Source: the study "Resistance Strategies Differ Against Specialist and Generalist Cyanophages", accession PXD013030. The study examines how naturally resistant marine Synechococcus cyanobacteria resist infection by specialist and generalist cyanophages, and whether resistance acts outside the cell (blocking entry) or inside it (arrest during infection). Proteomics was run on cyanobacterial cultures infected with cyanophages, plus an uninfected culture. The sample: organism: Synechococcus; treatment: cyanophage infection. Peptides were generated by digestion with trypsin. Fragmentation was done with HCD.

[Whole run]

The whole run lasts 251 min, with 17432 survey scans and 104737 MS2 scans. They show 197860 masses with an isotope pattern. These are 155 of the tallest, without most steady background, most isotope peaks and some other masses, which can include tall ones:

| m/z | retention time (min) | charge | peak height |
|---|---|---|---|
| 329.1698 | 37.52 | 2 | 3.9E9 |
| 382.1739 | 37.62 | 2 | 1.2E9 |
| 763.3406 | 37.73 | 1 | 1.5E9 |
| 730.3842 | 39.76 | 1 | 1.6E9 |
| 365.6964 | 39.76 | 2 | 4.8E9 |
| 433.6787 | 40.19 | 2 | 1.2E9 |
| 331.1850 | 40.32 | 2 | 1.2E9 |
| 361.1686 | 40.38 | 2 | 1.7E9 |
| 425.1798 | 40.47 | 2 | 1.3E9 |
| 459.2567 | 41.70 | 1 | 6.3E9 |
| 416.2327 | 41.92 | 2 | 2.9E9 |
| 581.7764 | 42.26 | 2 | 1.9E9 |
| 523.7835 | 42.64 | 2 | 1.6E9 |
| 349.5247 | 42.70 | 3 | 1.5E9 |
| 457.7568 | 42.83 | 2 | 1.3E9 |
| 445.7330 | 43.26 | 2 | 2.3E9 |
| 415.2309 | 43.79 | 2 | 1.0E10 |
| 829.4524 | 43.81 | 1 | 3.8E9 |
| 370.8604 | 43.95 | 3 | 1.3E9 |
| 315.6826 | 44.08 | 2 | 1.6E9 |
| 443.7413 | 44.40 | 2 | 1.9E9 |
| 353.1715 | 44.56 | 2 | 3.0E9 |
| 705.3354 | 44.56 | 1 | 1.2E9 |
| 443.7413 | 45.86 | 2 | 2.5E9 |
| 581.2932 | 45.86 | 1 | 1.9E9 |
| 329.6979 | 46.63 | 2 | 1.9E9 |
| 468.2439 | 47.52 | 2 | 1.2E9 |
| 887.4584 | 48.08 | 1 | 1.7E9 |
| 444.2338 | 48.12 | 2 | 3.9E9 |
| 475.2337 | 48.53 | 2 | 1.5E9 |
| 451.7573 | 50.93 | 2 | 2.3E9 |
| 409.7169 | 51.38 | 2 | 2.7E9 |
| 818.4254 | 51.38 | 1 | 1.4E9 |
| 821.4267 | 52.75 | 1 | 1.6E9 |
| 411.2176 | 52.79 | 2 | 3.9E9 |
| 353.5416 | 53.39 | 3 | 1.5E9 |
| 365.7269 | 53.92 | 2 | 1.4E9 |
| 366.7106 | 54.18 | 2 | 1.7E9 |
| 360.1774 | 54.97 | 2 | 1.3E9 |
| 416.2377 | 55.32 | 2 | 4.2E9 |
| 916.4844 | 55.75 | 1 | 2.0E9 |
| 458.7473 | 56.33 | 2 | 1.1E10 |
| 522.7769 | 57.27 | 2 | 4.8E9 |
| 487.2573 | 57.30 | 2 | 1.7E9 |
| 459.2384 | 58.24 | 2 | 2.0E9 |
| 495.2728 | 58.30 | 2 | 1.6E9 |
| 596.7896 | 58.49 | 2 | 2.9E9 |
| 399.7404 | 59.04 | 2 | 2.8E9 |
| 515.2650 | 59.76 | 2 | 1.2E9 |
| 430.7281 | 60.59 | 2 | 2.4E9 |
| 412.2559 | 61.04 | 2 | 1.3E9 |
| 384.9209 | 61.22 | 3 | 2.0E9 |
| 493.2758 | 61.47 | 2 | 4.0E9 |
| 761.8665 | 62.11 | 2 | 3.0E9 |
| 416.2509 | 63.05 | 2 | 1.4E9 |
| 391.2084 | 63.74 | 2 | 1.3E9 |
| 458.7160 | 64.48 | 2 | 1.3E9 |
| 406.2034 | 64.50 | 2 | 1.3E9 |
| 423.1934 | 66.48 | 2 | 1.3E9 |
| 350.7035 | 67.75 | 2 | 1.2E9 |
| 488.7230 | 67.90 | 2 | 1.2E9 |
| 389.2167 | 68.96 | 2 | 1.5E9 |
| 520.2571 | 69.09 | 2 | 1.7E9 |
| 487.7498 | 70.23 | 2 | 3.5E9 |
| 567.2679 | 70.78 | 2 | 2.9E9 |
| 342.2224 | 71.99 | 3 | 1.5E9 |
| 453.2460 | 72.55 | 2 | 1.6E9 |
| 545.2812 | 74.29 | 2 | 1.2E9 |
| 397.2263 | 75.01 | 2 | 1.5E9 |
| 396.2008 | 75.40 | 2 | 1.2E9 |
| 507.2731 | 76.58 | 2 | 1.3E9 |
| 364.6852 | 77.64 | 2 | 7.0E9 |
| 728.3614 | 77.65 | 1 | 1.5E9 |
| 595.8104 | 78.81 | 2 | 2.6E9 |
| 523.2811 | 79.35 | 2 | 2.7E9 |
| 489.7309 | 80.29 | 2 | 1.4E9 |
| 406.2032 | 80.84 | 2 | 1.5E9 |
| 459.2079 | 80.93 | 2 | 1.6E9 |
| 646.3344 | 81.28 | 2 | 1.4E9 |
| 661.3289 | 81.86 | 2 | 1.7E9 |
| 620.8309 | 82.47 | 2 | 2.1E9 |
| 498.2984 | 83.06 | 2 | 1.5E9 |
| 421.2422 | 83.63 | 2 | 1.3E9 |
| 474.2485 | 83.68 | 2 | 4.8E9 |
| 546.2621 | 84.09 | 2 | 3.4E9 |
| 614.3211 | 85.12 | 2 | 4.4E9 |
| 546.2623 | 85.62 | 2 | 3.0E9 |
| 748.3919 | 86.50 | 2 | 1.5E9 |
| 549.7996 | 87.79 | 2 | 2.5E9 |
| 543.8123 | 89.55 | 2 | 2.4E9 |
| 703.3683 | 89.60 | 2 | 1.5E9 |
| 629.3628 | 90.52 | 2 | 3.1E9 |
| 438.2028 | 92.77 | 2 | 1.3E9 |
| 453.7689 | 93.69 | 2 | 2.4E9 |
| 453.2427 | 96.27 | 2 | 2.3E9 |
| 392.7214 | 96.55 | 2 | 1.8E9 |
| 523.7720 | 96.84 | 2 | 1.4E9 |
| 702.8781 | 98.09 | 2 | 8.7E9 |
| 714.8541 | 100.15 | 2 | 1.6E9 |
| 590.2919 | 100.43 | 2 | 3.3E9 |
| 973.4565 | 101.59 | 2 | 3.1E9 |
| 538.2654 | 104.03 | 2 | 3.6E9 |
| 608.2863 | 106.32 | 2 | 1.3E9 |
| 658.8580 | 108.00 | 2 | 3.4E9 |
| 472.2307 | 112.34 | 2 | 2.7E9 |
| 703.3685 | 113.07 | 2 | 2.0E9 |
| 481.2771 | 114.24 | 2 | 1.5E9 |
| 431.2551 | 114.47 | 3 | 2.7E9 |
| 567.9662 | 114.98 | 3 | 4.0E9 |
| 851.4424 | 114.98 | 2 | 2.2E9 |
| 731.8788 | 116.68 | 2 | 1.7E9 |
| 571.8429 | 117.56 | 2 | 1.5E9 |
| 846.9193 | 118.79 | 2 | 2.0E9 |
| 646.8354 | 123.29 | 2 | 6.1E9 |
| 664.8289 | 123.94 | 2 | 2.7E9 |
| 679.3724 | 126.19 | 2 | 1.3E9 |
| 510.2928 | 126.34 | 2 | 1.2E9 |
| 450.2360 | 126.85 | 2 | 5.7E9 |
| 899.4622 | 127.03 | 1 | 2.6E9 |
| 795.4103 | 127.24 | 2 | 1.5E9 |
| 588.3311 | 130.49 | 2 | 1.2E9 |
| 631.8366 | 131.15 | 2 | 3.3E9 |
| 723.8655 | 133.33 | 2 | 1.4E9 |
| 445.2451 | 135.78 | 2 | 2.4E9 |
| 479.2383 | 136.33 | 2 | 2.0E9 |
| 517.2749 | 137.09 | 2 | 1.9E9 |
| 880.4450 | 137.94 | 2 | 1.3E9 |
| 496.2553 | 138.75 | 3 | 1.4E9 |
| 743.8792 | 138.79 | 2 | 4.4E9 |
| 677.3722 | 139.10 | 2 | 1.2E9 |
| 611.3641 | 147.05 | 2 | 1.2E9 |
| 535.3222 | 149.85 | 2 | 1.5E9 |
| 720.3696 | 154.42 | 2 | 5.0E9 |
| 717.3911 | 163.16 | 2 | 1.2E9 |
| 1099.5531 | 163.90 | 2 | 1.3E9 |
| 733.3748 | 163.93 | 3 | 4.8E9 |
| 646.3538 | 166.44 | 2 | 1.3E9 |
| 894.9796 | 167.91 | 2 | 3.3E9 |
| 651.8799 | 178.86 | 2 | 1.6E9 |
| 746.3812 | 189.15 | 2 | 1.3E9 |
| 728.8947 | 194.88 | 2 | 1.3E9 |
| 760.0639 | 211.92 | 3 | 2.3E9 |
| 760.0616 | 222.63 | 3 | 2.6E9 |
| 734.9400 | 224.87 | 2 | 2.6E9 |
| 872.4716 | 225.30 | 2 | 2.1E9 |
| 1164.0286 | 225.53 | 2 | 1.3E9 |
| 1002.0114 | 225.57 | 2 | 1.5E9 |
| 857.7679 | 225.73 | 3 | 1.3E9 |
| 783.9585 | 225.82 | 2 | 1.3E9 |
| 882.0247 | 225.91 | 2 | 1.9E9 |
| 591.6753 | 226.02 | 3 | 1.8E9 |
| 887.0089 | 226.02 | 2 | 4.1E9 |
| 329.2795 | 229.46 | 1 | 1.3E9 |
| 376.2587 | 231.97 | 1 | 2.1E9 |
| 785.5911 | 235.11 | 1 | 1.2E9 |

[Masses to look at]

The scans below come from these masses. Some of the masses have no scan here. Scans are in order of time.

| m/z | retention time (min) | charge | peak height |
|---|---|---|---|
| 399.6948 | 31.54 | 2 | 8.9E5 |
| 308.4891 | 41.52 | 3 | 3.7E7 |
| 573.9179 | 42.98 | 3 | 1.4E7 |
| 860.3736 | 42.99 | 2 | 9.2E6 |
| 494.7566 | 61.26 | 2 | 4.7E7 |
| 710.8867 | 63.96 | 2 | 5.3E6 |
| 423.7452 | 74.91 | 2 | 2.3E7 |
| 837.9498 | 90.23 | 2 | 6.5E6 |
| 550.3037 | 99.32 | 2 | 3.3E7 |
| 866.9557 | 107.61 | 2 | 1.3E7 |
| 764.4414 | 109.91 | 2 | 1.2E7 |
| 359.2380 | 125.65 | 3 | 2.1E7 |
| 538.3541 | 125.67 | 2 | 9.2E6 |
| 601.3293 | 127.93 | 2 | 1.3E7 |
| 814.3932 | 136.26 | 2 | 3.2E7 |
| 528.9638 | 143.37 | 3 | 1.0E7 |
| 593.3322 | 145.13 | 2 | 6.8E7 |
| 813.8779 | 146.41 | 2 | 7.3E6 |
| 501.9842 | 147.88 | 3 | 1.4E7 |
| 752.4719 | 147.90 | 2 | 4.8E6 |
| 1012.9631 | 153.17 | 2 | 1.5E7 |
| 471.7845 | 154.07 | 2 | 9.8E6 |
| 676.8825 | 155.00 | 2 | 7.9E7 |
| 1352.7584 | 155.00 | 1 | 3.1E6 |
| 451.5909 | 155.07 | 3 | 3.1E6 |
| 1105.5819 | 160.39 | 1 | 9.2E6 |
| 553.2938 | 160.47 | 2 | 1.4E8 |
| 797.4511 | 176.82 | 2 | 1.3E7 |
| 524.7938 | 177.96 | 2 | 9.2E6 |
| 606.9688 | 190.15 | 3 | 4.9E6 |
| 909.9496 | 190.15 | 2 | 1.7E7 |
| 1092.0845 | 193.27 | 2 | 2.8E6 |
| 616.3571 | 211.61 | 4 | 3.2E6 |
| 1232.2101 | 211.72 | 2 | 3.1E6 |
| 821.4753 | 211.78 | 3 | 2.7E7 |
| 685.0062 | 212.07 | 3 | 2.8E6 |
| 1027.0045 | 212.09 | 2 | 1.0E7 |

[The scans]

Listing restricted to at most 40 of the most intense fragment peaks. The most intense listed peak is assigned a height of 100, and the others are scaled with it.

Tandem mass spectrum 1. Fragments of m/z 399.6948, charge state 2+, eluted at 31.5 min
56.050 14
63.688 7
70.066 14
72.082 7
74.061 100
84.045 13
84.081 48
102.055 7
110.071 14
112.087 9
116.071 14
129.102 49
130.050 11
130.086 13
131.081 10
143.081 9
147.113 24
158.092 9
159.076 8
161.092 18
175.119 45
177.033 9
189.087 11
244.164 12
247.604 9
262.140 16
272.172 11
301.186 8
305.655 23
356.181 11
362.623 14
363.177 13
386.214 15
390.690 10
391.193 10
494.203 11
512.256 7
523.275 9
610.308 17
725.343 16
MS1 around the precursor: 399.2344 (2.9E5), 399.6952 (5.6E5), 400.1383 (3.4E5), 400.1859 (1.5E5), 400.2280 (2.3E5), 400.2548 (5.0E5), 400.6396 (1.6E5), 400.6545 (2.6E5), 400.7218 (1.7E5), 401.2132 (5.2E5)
What it could be:
#1 STSHNPR 99%
Fragment assignments: 70.066 is immonium P; 74.061 is immonium T; 110.071 is immonium H; 112.087 is immonium R-17; 158.092 is y1-17; 161.092 is a2; 175.119 is y1; 189.087 is b2; 262.140 is y4^2; 272.172 is y2; 305.655 is y5^2; 356.181 is y6^2; 386.214 is y3; 390.690 is precursor-18^2; 523.275 is y4; 610.308 is y5

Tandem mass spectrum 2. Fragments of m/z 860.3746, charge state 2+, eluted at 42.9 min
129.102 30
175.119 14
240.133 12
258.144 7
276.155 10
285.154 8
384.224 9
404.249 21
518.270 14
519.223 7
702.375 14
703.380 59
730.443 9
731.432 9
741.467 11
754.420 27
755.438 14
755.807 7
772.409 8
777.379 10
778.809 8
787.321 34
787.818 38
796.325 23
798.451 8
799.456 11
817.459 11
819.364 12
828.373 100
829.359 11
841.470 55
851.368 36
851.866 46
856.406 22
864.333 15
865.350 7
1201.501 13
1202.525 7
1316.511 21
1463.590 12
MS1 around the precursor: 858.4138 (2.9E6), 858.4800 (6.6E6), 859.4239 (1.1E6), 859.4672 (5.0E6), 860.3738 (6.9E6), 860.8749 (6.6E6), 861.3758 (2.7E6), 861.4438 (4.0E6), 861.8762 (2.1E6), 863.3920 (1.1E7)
What it could be:
#1 KQM(ox)DETDSSYDKEK 99%
Fragment assignments: 129.102 is y1-18; 240.133 is b2-17; 258.144 is y2-18; 276.155 is y2; 404.249 is y3; 519.223 is b4; 778.809 is b13-17^2; 787.321 is b13^2; 787.818 is y13-17^2; 796.325 is y13^2; 828.373 is precursor-64^2; 851.368 is precursor-18^2; 851.866 is precursor-17^2; 856.406 is y7; 864.333 is b7; 865.350 is b7 M+1; 1316.511 is b11; 1463.590 is y12

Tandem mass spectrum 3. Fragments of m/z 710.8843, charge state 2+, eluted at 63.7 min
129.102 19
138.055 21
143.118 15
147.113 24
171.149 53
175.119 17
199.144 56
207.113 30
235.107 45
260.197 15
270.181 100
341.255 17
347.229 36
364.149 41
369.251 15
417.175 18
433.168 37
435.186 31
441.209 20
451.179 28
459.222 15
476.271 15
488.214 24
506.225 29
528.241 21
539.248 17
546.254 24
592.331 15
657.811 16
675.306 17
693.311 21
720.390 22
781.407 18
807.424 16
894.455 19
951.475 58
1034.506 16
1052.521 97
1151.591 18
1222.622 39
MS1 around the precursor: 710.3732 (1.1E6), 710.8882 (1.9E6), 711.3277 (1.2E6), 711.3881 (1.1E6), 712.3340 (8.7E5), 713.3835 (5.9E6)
What it could be:
#1 VVAVTGSSGAGTSTVK 99%
Fragment assignments: 129.102 is y1-18; 147.113 is y1; 171.149 is a2; 199.144 is b2; 270.181 is b3; 341.255 is a4; 347.229 is y3; 369.251 is b4; 592.331 is y6; 720.390 is y8; 807.424 is y9; 894.455 is y10; 951.475 is y11; 1034.506 is y12-18; 1052.521 is y12; 1151.591 is y13; 1222.622 is y14

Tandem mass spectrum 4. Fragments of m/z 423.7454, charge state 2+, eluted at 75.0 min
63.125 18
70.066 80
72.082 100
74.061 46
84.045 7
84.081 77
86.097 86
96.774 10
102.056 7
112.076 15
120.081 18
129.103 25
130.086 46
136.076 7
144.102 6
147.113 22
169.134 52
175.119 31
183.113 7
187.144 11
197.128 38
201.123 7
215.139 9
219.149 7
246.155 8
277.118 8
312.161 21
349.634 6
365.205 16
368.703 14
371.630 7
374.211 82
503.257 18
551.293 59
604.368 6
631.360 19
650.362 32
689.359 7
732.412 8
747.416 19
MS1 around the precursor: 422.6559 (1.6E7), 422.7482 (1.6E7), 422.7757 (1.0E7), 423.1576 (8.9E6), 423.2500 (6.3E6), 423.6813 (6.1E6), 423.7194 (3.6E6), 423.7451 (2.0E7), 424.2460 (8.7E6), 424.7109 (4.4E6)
What it could be:
#1 VPVTQFR 98%
Fragment assignments: 70.066 is immonium P; 72.082 is immonium V; 74.061 is immonium T; 84.045 is immonium Q-17; 120.081 is immonium F; 169.134 is a2; 175.119 is y1; 183.113 is VT-18 internal; 197.128 is b2; 201.123 is VT internal; 365.205 is y6-18^2; 374.211 is y6^2; 551.293 is y4; 650.362 is y5; 747.416 is y6

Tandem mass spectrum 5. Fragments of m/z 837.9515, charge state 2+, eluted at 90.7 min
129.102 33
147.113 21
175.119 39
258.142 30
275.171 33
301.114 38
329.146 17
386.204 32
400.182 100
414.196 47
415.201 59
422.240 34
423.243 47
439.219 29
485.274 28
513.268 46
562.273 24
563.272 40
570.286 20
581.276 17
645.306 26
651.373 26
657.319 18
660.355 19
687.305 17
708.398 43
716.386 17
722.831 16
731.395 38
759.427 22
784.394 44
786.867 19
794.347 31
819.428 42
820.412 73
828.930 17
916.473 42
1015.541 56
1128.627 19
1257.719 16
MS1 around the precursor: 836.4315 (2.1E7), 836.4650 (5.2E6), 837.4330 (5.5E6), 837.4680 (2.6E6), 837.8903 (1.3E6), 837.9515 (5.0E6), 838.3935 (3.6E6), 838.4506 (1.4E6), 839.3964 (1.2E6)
What it could be:
#1 KDTTTIVAEGNEVAVK 90%
Fragment assignments: 129.102 is y1-18; 147.113 is y1; 660.355 is b6; 759.427 is b7; 916.473 is y9; 1015.541 is y10; 1128.627 is y11

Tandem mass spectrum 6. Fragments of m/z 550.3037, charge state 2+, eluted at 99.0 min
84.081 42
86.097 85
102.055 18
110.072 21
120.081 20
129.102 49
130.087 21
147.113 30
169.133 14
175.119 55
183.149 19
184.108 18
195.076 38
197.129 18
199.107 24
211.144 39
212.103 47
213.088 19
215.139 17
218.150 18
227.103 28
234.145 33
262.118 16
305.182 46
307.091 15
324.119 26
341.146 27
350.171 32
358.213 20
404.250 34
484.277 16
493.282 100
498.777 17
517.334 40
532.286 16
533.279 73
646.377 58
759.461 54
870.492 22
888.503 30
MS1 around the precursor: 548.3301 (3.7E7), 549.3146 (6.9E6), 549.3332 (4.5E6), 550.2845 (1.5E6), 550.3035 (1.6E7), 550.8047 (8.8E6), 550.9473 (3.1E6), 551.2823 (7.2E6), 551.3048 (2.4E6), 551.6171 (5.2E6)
What it could be:
#1 NPEIEIVASK 99%
Fragment assignments: 84.081 is immonium K-17; 86.097 is immonium L/I; 102.055 is immonium E; 129.102 is y1-18; 130.087 is y1-17; 147.113 is y1; 184.108 is a2; 195.076 is b2-17; 199.107 is PE-28 internal; 212.103 is b2; 227.103 is PE internal; 234.145 is y2; 305.182 is y3; 324.119 is b3-17; 341.146 is b3; 404.250 is y4; 484.277 is y9-18^2; 493.282 is y9^2; 517.334 is y5; 646.377 is y6; 759.461 is y7; 870.492 is y8-18; 888.503 is y8

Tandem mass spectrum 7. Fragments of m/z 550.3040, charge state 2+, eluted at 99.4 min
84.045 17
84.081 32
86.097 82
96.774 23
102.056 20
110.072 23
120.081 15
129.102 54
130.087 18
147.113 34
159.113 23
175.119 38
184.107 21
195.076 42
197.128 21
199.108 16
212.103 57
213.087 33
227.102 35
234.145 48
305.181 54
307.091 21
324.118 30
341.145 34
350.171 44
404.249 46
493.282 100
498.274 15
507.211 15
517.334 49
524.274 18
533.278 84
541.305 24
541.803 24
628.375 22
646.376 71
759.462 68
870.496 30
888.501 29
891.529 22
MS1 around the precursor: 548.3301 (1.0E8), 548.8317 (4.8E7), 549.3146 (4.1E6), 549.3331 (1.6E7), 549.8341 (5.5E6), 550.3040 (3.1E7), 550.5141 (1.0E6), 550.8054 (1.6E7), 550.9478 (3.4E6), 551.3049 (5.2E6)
The same precursor as scan 6 and at about the same time. Recurring here: that scan's y2, y3, y4, y5, y6, y7, y8 and y9^2.
What it could be:
#1 NPEIEIVASK 99%
Fragment assignments: 84.045 is immonium E-18; 84.081 is immonium K-17; 86.097 is immonium L/I; 102.056 is immonium E; 129.102 is y1-18; 130.087 is y1-17; 147.113 is y1; 184.107 is a2; 195.076 is b2-17; 199.108 is PE-28 internal; 212.103 is b2; 227.102 is PE internal; 234.145 is y2; 305.181 is y3; 324.118 is b3-17; 341.145 is b3; 404.249 is y4; 493.282 is y9^2; 517.334 is y5; 646.376 is y6; 759.462 is y7; 870.496 is y8-18; 888.501 is y8

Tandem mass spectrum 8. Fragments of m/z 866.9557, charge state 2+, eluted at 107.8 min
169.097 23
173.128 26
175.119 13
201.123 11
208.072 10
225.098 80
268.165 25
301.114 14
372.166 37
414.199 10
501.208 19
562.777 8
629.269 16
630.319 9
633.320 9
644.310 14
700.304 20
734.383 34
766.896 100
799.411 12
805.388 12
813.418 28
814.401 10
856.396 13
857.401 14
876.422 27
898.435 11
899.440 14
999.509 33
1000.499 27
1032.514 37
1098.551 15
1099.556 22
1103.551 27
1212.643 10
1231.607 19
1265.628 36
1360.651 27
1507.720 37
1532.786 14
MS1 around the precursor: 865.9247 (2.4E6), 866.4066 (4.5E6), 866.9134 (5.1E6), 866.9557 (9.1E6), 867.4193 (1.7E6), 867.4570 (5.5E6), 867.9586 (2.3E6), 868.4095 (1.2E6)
What it could be:
#1 TVPAVPYRDPNNYVK 60%
Fragment assignments: 173.128 is a2; 201.123 is b2; 268.165 is VPA internal; 633.320 is y10^2; 734.383 is y6; 766.896 is y13^2; 1265.628 is y10; 1532.786 is y13

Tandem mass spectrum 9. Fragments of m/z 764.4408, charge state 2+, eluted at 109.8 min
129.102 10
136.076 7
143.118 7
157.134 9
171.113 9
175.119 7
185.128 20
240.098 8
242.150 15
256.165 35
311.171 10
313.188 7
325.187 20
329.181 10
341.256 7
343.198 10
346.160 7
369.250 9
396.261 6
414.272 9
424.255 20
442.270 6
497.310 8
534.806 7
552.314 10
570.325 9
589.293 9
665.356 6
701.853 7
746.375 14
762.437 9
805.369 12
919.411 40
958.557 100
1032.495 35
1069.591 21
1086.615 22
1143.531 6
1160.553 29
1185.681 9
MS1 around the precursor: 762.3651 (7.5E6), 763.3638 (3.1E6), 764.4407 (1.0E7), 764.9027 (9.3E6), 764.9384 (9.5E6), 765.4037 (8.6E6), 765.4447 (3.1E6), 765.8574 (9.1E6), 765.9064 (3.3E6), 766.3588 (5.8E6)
What it could be:
#1 LGATVQPVTAGTATLK 90%
Fragment assignments: 129.102 is y1-18; 143.118 is a2; 171.113 is b2; 242.150 is b3; 311.171 is TVQ-18 internal; 325.187 is b4-18; 329.181 is TVQ internal; 343.198 is b4; 414.272 is y4-18; 424.255 is b5-18; 442.270 is b5; 534.806 is y11-18^2; 552.314 is b6-18; 570.325 is b6; 762.437 is y8; 958.557 is y10; 1069.591 is y11-17; 1086.615 is y11; 1185.681 is y12

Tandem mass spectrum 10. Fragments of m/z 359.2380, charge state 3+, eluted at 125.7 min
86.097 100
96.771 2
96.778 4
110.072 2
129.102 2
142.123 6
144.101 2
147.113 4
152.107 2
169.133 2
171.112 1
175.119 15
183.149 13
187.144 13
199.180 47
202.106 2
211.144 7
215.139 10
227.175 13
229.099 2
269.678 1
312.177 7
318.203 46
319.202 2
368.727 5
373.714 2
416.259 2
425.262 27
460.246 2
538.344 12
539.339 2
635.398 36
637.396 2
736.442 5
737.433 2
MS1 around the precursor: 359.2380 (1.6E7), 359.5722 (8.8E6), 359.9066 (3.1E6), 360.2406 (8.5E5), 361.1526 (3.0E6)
What it could be:
#1 LILTPIIHR 99%
Fragment assignments: 86.097 is immonium L/I; 110.072 is immonium H; 175.119 is y1; 183.149 is PI-28 internal; 187.144 is LT-28 internal; 199.180 is a2; 211.144 is PI internal; 215.139 is LT internal; 227.175 is b2; 269.678 is y4^2; 312.177 is y2; 318.203 is y5^2; 368.727 is y6^2; 416.259 is y7-18^2; 425.262 is y3; 538.344 is precursor^2; 635.398 is y5; 736.442 is y6; 737.433 is y6 M+1

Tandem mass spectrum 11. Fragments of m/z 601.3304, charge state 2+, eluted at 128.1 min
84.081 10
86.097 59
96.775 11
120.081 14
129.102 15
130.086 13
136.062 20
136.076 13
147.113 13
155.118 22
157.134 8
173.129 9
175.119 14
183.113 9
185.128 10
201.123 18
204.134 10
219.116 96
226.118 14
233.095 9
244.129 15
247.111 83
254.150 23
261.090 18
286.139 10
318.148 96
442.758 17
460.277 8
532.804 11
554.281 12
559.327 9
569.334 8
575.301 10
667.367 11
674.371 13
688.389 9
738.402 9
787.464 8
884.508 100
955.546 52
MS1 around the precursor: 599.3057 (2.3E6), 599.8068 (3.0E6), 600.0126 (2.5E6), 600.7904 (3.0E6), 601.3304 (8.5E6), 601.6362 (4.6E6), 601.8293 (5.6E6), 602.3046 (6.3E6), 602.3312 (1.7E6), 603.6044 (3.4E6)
What it could be:
#1 M(ox)VAPIVDEIAK 99%
Fragment assignments: 84.081 is immonium K-17; 86.097 is immonium L/I; 129.102 is y1-18; 130.086 is y1-17; 147.113 is y1; 157.134 is IA-28 internal; 183.113 is b2-64; 185.128 is IA internal; 201.123 is y2-17; 219.116 is a2; 247.111 is b2; 254.150 is b3-64; 318.148 is b3; 442.758 is y8^2; 460.277 is y4; 554.281 is PIVDE internal; 569.334 is precursor-64^2; 575.301 is y5; 667.367 is PIVDEI internal; 674.371 is y6; 884.508 is y8; 955.546 is y9

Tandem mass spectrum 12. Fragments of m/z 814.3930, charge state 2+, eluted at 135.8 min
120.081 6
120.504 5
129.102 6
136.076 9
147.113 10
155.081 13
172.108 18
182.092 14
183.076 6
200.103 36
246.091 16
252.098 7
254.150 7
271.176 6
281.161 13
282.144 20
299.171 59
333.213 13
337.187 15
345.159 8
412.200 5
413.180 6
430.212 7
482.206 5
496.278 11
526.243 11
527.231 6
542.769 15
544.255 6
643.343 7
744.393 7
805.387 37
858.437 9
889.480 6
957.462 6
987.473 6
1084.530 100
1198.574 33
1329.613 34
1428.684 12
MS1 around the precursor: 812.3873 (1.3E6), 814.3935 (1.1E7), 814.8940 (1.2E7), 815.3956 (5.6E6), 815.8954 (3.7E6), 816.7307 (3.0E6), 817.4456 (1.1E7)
What it could be:
#1 QAVMNPENTFYSVK 99%
Fragment assignments: 120.081 is immonium F; 129.102 is y1-18; 136.076 is immonium Y; 147.113 is y1; 172.108 is a2; 182.092 is b2-18; 183.076 is b2-17; 200.103 is b2; 246.091 is MN internal; 271.176 is a3; 281.161 is b3-18; 282.144 is b3-17; 299.171 is b3; 333.213 is y3; 345.159 is VMN internal; 412.200 is b4-18; 413.180 is b4-17; 430.212 is b4; 496.278 is y4; 526.243 is b5-18; 527.231 is b5-17; 542.769 is y9^2; 544.255 is b5; 643.343 is y5; 744.393 is y6; 805.387 is precursor-18^2; 858.437 is y7; 987.473 is y8; 1084.530 is y9; 1198.574 is y10; 1329.613 is y11; 1428.684 is y12

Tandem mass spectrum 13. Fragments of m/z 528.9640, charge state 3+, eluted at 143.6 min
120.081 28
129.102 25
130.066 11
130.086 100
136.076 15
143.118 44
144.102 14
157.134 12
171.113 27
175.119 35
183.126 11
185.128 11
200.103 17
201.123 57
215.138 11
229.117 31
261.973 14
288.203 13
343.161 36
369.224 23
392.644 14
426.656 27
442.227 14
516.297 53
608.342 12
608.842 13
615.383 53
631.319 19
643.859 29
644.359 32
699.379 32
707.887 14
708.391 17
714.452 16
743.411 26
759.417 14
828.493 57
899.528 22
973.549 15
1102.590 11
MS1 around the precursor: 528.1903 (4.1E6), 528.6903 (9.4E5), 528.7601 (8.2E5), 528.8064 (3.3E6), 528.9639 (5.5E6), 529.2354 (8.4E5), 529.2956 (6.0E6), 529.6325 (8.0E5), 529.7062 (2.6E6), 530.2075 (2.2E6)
What it could be: unassigned

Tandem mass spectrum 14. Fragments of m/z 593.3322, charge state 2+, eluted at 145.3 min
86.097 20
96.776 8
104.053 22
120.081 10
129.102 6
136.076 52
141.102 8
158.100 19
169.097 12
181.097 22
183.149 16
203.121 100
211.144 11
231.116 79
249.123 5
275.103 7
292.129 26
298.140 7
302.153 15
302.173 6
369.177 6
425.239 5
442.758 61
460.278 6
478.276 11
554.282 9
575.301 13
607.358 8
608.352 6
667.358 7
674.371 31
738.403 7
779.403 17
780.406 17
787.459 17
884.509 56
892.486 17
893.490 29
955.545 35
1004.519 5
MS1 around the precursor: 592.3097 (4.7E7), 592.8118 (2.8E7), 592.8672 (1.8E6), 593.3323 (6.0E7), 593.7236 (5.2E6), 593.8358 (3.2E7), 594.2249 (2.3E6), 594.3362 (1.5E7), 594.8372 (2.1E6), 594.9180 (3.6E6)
Relative to scan 11, this peptide measures about 16.00 Da lighter. Recurring here: that scan's y4, y5, y6, y8, y8^2 and y9. Shifted by that mass: scan 11's b2 to 231.116, b3 to 302.153.
What it could be:
#1 MVAPIVDEIAK 99%
Fragment assignments: 86.097 is immonium L/I; 104.053 is immonium M; 129.102 is y1-18; 141.102 is AP-28 internal; 169.097 is AP internal; 183.149 is PI-28 internal; 203.121 is a2; 211.144 is PI internal; 231.116 is b2; 302.153 is b3; 425.239 is PIVD internal; 442.758 is y8^2; 460.278 is y4; 478.276 is y9^2; 554.282 is PIVDE internal; 575.301 is y5; 667.358 is PIVDEI internal; 674.371 is y6; 787.459 is y7; 884.509 is y8; 955.545 is y9

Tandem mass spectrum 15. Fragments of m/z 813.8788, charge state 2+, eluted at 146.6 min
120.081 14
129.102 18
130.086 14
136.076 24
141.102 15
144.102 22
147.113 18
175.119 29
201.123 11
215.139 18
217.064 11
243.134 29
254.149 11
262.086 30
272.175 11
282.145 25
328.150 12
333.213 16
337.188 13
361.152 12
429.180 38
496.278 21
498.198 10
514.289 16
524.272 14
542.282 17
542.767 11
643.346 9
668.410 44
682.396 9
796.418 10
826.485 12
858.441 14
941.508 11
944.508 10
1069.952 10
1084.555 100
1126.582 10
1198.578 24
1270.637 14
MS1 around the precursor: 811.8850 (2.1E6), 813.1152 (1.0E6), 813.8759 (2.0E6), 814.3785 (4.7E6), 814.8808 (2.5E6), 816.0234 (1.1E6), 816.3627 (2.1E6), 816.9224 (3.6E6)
Compared with scan 12, this peptide measures about 1.03 Da lighter. Shared peaks include scan 12's y1, y3, y4, y5, y7, y9^2 and y10. Shifted by that mass: scan 12's b4 to 429.180.
What it could be:
#1 (pyro)-QAVM(ox)NPENTFYSVK 99%
Fragment assignments: 120.081 is immonium F; 129.102 is y1-18; 130.086 is y1-17; 136.076 is immonium Y; 147.113 is y1; 254.149 is a3; 262.086 is M(ox)N internal; 282.145 is b3; 333.213 is y3; 361.152 is VM(ox)N internal; 429.180 is b4; 496.278 is y4; 542.767 is y9^2; 643.346 is y5; 858.441 is y7; 1198.578 is y10

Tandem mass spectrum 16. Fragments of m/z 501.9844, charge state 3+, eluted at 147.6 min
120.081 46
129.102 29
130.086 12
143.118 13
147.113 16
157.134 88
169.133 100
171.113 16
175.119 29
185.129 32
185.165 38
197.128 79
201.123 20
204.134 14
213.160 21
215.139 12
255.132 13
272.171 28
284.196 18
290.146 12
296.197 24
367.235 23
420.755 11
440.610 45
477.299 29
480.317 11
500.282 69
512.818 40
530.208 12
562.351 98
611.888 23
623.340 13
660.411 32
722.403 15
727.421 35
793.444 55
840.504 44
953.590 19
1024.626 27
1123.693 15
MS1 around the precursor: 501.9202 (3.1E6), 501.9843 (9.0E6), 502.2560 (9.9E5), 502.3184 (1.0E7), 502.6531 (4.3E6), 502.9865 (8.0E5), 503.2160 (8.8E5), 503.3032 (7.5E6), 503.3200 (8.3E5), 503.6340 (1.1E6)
What it could be:
#1 ALPVVAIIGRPNVGK 99%
Fragment assignments: 129.102 is y1-18; 130.086 is y1-17; 143.118 is VA-28 internal; 147.113 is y1; 157.134 is a2; 169.133 is PV-28 internal; 171.113 is VA internal; 185.129 is b2; 197.128 is PV internal; 204.134 is y2; 284.196 is VAI internal; 296.197 is PVV internal; 367.235 is PVVA internal; 420.755 is y8^2; 440.610 is y13^3; 477.299 is y9^2; 480.317 is b5; 512.818 is y10^2; 562.351 is y11^2; 611.888 is y12^2; 660.411 is y13^2; 727.421 is y7; 840.504 is y8; 953.590 is y9; 1024.626 is y10; 1123.693 is y11

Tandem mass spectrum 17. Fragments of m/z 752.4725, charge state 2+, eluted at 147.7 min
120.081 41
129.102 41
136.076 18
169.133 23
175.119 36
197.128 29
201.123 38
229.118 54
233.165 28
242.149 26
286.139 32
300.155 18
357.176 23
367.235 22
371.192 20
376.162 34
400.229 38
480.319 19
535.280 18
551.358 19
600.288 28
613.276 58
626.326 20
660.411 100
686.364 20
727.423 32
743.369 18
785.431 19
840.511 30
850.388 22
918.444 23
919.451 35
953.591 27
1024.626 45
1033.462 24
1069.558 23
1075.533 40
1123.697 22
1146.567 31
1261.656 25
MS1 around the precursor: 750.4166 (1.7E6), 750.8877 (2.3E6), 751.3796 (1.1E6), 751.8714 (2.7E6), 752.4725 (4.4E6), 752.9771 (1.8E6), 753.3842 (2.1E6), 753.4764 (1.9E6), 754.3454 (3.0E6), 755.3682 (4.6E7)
Same neutral mass as scan 16, at another charge and at about the same time. Shared peaks include scan 16's b5, y7, y8, y9, y10, y11 and y13^2.
What it could be:
#1 ALPVVAIIGRPNVGK 90%
Fragment assignments: 129.102 is y1-18; 367.235 is PVVA internal; 480.319 is b5; 551.358 is b6; 660.411 is y13^2; 727.423 is y7; 840.511 is y8; 953.591 is y9; 1024.626 is y10; 1123.697 is y11

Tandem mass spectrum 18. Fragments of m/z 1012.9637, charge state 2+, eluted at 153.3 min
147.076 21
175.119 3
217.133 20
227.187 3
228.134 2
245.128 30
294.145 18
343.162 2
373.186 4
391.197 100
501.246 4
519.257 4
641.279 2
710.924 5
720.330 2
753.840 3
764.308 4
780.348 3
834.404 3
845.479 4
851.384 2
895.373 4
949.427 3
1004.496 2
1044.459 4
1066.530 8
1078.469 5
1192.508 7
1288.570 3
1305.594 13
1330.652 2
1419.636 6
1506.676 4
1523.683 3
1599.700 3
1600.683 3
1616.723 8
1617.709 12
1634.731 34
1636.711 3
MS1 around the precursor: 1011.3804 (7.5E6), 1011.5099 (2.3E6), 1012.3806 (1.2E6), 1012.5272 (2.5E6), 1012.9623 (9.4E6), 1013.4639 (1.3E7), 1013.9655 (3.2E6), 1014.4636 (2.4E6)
What it could be:
#1 GGLDFTKDDENINSQPFQ 99%
Fragment assignments: 147.076 is y1; 217.133 is PF-28 internal; 228.134 is b3; 245.128 is PF internal; 294.145 is y2; 343.162 is b4; 373.186 is y3-18; 391.197 is y3; 501.246 is y4-18; 519.257 is y4; 720.330 is y6; 753.840 is b14^2; 834.404 is b8; 949.427 is b9; 1078.469 is b10; 1192.508 is b11; 1288.570 is b12-17; 1305.594 is b12; 1419.636 is b13; 1506.676 is b14; 1616.723 is b15-18; 1617.709 is b15-17; 1634.731 is b15

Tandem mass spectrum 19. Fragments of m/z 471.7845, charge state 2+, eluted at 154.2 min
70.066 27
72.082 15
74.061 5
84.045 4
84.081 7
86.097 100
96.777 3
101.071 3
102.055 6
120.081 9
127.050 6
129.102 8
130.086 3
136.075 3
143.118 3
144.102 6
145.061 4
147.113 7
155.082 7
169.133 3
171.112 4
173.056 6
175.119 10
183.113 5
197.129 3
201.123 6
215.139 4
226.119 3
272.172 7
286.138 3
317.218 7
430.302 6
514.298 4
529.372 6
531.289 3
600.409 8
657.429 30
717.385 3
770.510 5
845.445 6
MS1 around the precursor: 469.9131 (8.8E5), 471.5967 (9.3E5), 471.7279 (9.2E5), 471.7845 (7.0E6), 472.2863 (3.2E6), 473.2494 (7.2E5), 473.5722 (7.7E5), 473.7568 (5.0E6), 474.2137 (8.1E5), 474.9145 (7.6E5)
What it could be:
#1 GDLGAVLGLK 99%
Fragment assignments: 72.082 is immonium V; 84.081 is immonium K-17; 86.097 is immonium L/I; 129.102 is y1-18; 130.086 is y1-17; 143.118 is LG-28 internal; 145.061 is a2; 147.113 is y1; 171.112 is LG internal; 173.056 is b2; 286.138 is b3; 317.218 is y3; 430.302 is y4; 529.372 is y5; 600.409 is y6; 657.429 is y7; 770.510 is y8

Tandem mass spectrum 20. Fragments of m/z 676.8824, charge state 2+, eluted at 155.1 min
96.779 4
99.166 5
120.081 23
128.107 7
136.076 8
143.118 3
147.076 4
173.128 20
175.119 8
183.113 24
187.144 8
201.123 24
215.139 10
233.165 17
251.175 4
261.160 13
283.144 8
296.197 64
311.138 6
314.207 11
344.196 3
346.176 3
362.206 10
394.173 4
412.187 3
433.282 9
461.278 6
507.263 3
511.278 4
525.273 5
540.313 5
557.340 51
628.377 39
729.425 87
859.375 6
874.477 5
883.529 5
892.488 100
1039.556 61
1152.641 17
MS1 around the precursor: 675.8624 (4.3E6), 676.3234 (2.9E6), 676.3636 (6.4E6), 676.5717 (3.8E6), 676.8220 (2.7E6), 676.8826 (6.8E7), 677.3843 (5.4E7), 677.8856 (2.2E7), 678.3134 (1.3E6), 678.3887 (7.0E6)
What it could be:
#1 VTIFYTAPTAIR 99%
Fragment assignments: 120.081 is immonium F; 136.076 is immonium Y; 173.128 is a2; 175.119 is y1; 183.113 is b2-18; 187.144 is TI-28 internal; 201.123 is b2; 215.139 is TI internal; 233.165 is IF-28 internal; 261.160 is IF internal; 283.144 is FY-28 internal; 296.197 is b3-18; 311.138 is FY internal; 314.207 is b3; 344.196 is TIF-18 internal; 362.206 is TIF internal; 394.173 is FYT-18 internal; 412.187 is FYT internal; 433.282 is a4; 461.278 is b4; 511.278 is y9-18^2; 525.273 is TIFY internal; 540.313 is y5-17; 557.340 is y5; 628.377 is y6; 729.425 is y7; 874.477 is y8-18; 892.488 is y8; 1039.556 is y9; 1152.641 is y10

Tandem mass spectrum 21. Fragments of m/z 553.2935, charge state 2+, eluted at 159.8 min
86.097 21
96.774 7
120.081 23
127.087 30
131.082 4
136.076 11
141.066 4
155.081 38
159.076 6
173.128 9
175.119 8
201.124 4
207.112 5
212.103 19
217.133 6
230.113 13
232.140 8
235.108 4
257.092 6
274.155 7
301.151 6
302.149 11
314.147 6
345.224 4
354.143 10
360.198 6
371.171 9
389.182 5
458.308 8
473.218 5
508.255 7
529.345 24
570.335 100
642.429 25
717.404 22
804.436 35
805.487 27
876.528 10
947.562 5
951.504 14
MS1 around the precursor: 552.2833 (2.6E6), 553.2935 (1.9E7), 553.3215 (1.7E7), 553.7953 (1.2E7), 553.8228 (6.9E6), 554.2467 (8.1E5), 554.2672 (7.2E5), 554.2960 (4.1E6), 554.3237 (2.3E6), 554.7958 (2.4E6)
What it could be:
#1 GPFSFPLGAGR 99%
Fragment assignments: 86.097 is immonium L/I; 120.081 is immonium F; 127.087 is a2; 155.081 is b2; 175.119 is y1; 207.112 is FS-28 internal; 232.140 is y2; 235.108 is FS internal; 274.155 is a3; 302.149 is b3; 360.198 is y4; 371.171 is b4-18; 389.182 is b4; 570.335 is y6; 717.404 is y7; 804.436 is y8; 951.504 is y9

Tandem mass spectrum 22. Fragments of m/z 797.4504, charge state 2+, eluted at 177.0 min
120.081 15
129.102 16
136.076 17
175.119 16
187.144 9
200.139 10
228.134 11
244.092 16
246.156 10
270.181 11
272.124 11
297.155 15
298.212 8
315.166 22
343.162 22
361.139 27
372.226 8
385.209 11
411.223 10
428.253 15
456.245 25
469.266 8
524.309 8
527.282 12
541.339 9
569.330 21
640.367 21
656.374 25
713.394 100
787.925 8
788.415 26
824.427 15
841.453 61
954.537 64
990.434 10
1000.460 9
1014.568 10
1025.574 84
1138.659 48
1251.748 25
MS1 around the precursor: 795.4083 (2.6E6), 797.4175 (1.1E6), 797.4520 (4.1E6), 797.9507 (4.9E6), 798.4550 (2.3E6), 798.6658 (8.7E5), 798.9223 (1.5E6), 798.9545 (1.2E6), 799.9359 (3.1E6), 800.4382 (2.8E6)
What it could be:
#1 GDGILLALQGPEALAR 99%
Fragment assignments: 175.119 is y1; 246.156 is y2; 298.212 is LLA internal; 315.166 is a4; 343.162 is b4; 385.209 is EALA internal; 411.223 is PEAL internal; 428.253 is a5; 456.245 is b5; 541.339 is a6; 569.330 is b6; 640.367 is b7; 656.374 is y6; 713.394 is y7; 824.427 is y8-17; 841.453 is y8; 954.537 is y9; 1025.574 is y10; 1138.659 is y11; 1251.748 is y12

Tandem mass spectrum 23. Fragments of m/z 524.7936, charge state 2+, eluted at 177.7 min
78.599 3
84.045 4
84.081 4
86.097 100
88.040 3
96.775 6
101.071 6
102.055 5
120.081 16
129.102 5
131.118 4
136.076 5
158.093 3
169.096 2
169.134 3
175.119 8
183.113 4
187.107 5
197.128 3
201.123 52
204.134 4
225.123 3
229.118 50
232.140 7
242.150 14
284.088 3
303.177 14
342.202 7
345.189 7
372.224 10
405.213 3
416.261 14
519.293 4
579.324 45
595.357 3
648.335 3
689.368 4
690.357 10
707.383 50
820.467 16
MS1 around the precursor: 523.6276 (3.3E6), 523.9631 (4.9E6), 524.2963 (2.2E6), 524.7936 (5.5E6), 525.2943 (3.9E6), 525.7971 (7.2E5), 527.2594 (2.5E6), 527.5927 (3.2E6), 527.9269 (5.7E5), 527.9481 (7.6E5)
What it could be:
#1 DLIQYIAGR 99%
Fragment assignments: 84.045 is immonium Q-17; 86.097 is immonium L/I; 88.040 is a1; 101.071 is immonium Q; 136.076 is immonium Y; 158.093 is y1-17; 175.119 is y1; 201.123 is a2; 229.118 is b2; 232.140 is y2; 242.150 is IQ internal; 303.177 is y3; 342.202 is b3; 405.213 is IQY internal; 416.261 is y4; 579.324 is y5; 690.357 is y6-17; 707.383 is y6; 820.467 is y7

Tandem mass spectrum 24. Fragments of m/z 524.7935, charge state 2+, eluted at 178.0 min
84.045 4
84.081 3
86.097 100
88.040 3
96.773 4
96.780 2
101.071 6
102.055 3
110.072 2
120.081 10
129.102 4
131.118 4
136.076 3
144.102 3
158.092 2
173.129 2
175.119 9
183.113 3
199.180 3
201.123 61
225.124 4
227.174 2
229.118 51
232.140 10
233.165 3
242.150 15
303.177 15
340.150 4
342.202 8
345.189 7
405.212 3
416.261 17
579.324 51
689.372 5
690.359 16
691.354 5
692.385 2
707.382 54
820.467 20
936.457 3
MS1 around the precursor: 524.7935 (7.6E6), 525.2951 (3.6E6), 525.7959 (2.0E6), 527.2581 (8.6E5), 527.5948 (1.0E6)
Same precursor as scan 23 and at about the same time. Shared peaks include that scan's b3, y1, y2, y3, y4, y5, y6 and y7.
What it could be:
#1 DLIQYIAGR 99%
Fragment assignments: 84.045 is immonium Q-17; 86.097 is immonium L/I; 88.040 is a1; 101.071 is immonium Q; 136.076 is immonium Y; 158.092 is y1-17; 175.119 is y1; 199.180 is LI-28 internal; 201.123 is a2; 227.174 is LI internal; 229.118 is b2; 232.140 is y2; 242.150 is IQ internal; 303.177 is y3; 342.202 is b3; 405.212 is IQY internal; 416.261 is y4; 579.324 is y5; 690.359 is y6-17; 691.354 is y6-17 M+1; 707.382 is y6; 820.467 is y7

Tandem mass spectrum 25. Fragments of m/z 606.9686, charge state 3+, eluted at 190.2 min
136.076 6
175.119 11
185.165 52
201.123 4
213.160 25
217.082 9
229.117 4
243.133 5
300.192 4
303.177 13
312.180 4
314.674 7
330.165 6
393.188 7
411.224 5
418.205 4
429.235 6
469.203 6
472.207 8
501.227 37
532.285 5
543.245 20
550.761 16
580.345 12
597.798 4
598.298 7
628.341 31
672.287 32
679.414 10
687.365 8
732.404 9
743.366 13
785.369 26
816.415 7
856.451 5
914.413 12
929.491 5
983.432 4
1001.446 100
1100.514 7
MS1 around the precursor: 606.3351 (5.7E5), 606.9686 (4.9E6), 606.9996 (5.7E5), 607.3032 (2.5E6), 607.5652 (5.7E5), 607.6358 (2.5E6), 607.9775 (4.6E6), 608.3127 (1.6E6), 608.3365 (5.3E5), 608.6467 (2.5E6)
What it could be:
#1 ETANAFSELIDPLDQR 45%
#2 ETANAFSELIDPIDQR 45%
Fragment assignments, taking the likeliest candidate: 175.119 is y1; 303.177 is y2; 314.674 is y5^2; 418.205 is y3; 469.203 is b5-18; 628.341 is y5; 743.366 is y6; 856.451 is y7

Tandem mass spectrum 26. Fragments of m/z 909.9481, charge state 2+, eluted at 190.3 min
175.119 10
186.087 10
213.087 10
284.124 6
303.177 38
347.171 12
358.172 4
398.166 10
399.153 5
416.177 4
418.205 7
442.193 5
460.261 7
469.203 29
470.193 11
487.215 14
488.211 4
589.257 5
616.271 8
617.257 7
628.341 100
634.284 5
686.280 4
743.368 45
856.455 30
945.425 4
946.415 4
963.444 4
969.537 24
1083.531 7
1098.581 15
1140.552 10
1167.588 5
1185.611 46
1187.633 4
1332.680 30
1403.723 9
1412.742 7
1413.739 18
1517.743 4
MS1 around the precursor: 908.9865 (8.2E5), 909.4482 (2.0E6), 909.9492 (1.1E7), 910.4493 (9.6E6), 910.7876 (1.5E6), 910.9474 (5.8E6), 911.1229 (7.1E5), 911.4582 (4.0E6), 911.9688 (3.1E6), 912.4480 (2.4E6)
What it could be:
#1 ETANAFSELIDPLDQR 90%
#2 ETANAFSELIDPIDQR 5%
Fragment assignments, taking the likeliest candidate: 175.119 is y1; 186.087 is AN internal; 213.087 is b2-18; 284.124 is b3-18; 303.177 is y2; 358.172 is TANA internal; 398.166 is b4-18; 399.153 is b4-17; 416.177 is b4; 418.205 is y3; 469.203 is b5-18; 470.193 is b5-17; 487.215 is b5; 488.211 is b5 M+1; 616.271 is b6-18; 617.257 is b6-17; 628.341 is y5; 634.284 is b6; 743.368 is y6; 856.455 is y7; 945.425 is b9-18; 946.415 is b9-17; 963.444 is b9; 969.537 is y8; 1098.581 is y9; 1185.611 is y10; 1332.680 is y11; 1403.723 is y12

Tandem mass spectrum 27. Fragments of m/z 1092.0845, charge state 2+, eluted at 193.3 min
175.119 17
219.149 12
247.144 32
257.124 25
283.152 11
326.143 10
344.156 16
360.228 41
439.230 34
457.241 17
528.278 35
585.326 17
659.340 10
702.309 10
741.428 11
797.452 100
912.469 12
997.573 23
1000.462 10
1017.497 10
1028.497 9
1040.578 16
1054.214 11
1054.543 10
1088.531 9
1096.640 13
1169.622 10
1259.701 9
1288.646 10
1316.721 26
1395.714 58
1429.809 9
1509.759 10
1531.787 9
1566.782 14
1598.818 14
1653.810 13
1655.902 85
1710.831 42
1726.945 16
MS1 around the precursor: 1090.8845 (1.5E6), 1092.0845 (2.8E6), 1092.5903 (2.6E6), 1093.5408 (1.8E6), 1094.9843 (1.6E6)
What it could be:
#1 FVLIGSGNPEEGELRPQLLD 90%
Fragment assignments: 219.149 is a2; 247.144 is b2; 360.228 is b3; 585.326 is y5; 741.428 is y6; 912.469 is b17^2; 1040.578 is y9; 1169.622 is y10; 1395.714 is y12; 1509.759 is y13; 1566.782 is y14; 1598.818 is b15; 1653.810 is y15; 1710.831 is y16

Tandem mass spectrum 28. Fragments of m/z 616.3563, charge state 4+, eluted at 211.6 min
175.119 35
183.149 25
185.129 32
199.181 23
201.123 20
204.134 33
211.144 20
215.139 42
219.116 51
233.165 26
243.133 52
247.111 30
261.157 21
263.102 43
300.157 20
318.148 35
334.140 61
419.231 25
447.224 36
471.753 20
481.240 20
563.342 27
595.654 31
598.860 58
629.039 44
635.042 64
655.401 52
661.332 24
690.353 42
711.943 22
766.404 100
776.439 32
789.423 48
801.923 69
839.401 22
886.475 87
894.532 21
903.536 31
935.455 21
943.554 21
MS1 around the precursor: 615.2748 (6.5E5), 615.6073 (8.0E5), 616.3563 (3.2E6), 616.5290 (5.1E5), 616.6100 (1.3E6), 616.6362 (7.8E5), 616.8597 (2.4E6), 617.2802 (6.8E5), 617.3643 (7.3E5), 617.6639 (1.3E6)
What it could be:
#1 FDAILPPGTGAILAVAASRPAVVAGK 90%
Fragment assignments: 204.134 is y2; 263.102 is b2; 300.157 is DAI internal; 334.140 is b3; 419.231 is a4; 447.224 is b4; 481.240 is PPGTGA internal; 563.342 is y12^2; 598.860 is y13^2; 635.042 is y21^3; 655.401 is y14^2; 711.943 is y15^2; 894.532 is y20-18^2; 903.536 is y20^2; 943.554 is y21-17^2

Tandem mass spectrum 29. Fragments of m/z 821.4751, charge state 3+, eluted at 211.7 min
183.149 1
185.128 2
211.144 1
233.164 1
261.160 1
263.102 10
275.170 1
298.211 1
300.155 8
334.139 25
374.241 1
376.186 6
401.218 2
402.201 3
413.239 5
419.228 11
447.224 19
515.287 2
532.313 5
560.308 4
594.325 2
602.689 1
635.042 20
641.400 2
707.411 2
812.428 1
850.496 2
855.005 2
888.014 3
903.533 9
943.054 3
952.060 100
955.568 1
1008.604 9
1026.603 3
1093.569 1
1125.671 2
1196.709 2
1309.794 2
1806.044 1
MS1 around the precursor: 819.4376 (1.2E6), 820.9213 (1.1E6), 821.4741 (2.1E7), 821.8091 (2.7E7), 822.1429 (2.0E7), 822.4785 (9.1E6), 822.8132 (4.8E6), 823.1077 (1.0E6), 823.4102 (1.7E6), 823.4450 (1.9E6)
Same neutral mass as scan 28, at another charge and at about the same time. Shared peaks include scan 28's b2, b3, b4 and y20^2.
What it could be:
#1 FDAILPPGTGAILAVAASRPAVVAGK 99%
Fragment assignments: 183.149 is LP-28 internal; 185.128 is AI internal; 211.144 is LP internal; 263.102 is b2; 275.170 is y3; 298.211 is AIL internal; 300.155 is DAI internal; 334.139 is b3; 374.241 is y4; 413.239 is DAIL internal; 419.228 is a4; 447.224 is b4; 532.313 is a5; 560.308 is b5; 641.400 is y7; 855.005 is y19^2; 903.533 is y20^2; 943.054 is y21-18^2; 952.060 is y21^2; 955.568 is y10; 1008.604 is y22^2; 1026.603 is y11; 1125.671 is y12; 1196.709 is y13; 1309.794 is y14; 1806.044 is y20

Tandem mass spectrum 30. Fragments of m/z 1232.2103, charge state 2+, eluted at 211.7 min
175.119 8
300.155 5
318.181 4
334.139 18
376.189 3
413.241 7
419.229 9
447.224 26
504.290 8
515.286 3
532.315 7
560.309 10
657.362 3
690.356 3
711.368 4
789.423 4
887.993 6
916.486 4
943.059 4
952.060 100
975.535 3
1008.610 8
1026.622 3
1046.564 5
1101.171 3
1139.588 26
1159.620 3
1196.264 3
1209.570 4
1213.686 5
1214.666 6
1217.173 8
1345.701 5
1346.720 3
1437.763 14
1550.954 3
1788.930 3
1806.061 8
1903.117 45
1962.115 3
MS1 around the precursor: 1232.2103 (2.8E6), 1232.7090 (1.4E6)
What it could be:
#1 FDAILPPGTGAILAVAASRPAVVAGK as its M+1 isotope 60%
Fragment assignments: 300.155 is DAI internal; 334.139 is b3; 413.241 is DAIL internal; 419.229 is a4; 447.224 is b4; 532.315 is a5; 560.309 is b5; 657.362 is b6; 943.059 is y21-18^2; 952.060 is y21^2; 1008.610 is y22^2; 1026.622 is y11; 1550.954 is y17; 1806.061 is y20; 1903.117 is y21

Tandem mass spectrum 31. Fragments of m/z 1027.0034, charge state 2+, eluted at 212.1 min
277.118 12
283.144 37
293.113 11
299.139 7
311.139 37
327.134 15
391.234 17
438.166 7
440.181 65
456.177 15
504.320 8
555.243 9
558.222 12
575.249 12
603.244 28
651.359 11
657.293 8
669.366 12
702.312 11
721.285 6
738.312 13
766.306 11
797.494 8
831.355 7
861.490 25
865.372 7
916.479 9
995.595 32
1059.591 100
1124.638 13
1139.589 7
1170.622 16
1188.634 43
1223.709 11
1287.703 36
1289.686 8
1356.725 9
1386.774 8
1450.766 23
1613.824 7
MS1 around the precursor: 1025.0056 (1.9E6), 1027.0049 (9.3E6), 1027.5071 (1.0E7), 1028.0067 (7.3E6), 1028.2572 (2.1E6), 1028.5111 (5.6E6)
What it could be:
#1 YFEYYVEPTPIM(ox)LPFK 99%
Fragment assignments: 277.118 is FE internal; 283.144 is a2; 293.113 is EY internal; 299.139 is YY-28 internal; 311.139 is b2; 327.134 is YY internal; 391.234 is y3; 438.166 is EYY-18 internal; 440.181 is b3; 456.177 is EYY internal; 504.320 is y4; 555.243 is EYYV internal; 575.249 is a4; 603.244 is b4; 651.359 is y5; 669.366 is PTPIM(ox)L internal; 738.312 is a5; 766.306 is b5; 797.494 is y7-64; 861.490 is y7; 865.372 is b6; 995.595 is y9-64; 1059.591 is y9; 1124.638 is y10-64; 1170.622 is y10-18; 1188.634 is y10; 1223.709 is y11-64; 1287.703 is y11; 1386.774 is y12-64; 1450.766 is y12; 1613.824 is y13

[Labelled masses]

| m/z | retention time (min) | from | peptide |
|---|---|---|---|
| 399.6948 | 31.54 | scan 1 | STSHNPR |
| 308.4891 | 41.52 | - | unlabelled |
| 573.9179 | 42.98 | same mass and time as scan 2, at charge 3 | KQM(ox)DETDSSYDKEK |
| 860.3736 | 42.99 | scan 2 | KQM(ox)DETDSSYDKEK |
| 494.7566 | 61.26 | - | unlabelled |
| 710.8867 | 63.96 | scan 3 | VVAVTGSSGAGTSTVK |
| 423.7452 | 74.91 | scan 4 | VPVTQFR |
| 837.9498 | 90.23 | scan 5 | KDTTTIVAEGNEVAVK |
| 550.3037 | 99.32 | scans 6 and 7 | NPEIEIVASK |
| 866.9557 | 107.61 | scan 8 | TVPAVPYRDPNNYVK (uncertain) |
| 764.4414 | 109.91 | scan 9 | LGATVQPVTAGTATLK |
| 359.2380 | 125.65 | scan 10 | LILTPIIHR |
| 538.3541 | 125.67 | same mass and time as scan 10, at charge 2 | LILTPIIHR |
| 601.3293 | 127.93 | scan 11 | M(ox)VAPIVDEIAK |
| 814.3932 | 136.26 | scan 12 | QAVMNPENTFYSVK |
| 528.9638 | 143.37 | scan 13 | unlabelled |
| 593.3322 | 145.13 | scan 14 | MVAPIVDEIAK |
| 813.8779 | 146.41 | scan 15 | (pyro)-QAVM(ox)NPENTFYSVK |
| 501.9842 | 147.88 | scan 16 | ALPVVAIIGRPNVGK |
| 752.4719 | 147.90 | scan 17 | ALPVVAIIGRPNVGK |
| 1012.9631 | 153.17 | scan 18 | GGLDFTKDDENINSQPFQ |
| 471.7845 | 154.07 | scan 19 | GDLGAVLGLK |
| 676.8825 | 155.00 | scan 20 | VTIFYTAPTAIR |
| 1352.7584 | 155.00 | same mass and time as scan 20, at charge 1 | VTIFYTAPTAIR |
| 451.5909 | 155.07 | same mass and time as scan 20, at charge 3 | VTIFYTAPTAIR |
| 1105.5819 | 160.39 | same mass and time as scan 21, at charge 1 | GPFSFPLGAGR |
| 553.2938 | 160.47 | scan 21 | GPFSFPLGAGR |
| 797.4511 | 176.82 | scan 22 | GDGILLALQGPEALAR |
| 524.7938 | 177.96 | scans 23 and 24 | DLIQYIAGR |
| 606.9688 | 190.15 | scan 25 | ETANAFSELIDPLDQR (I or L uncertain) |
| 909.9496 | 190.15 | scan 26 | ETANAFSELIDPLDQR |
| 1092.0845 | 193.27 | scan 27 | FVLIGSGNPEEGELRPQLLD |
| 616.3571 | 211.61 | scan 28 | FDAILPPGTGAILAVAASRPAVVAGK |
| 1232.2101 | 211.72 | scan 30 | FDAILPPGTGAILAVAASRPAVVAGK as its M+1 isotope (uncertain) |
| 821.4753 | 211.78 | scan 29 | FDAILPPGTGAILAVAASRPAVVAGK |
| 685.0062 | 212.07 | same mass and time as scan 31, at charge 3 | YFEYYVEPTPIM(ox)LPFK |
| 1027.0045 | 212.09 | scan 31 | YFEYYVEPTPIM(ox)LPFK |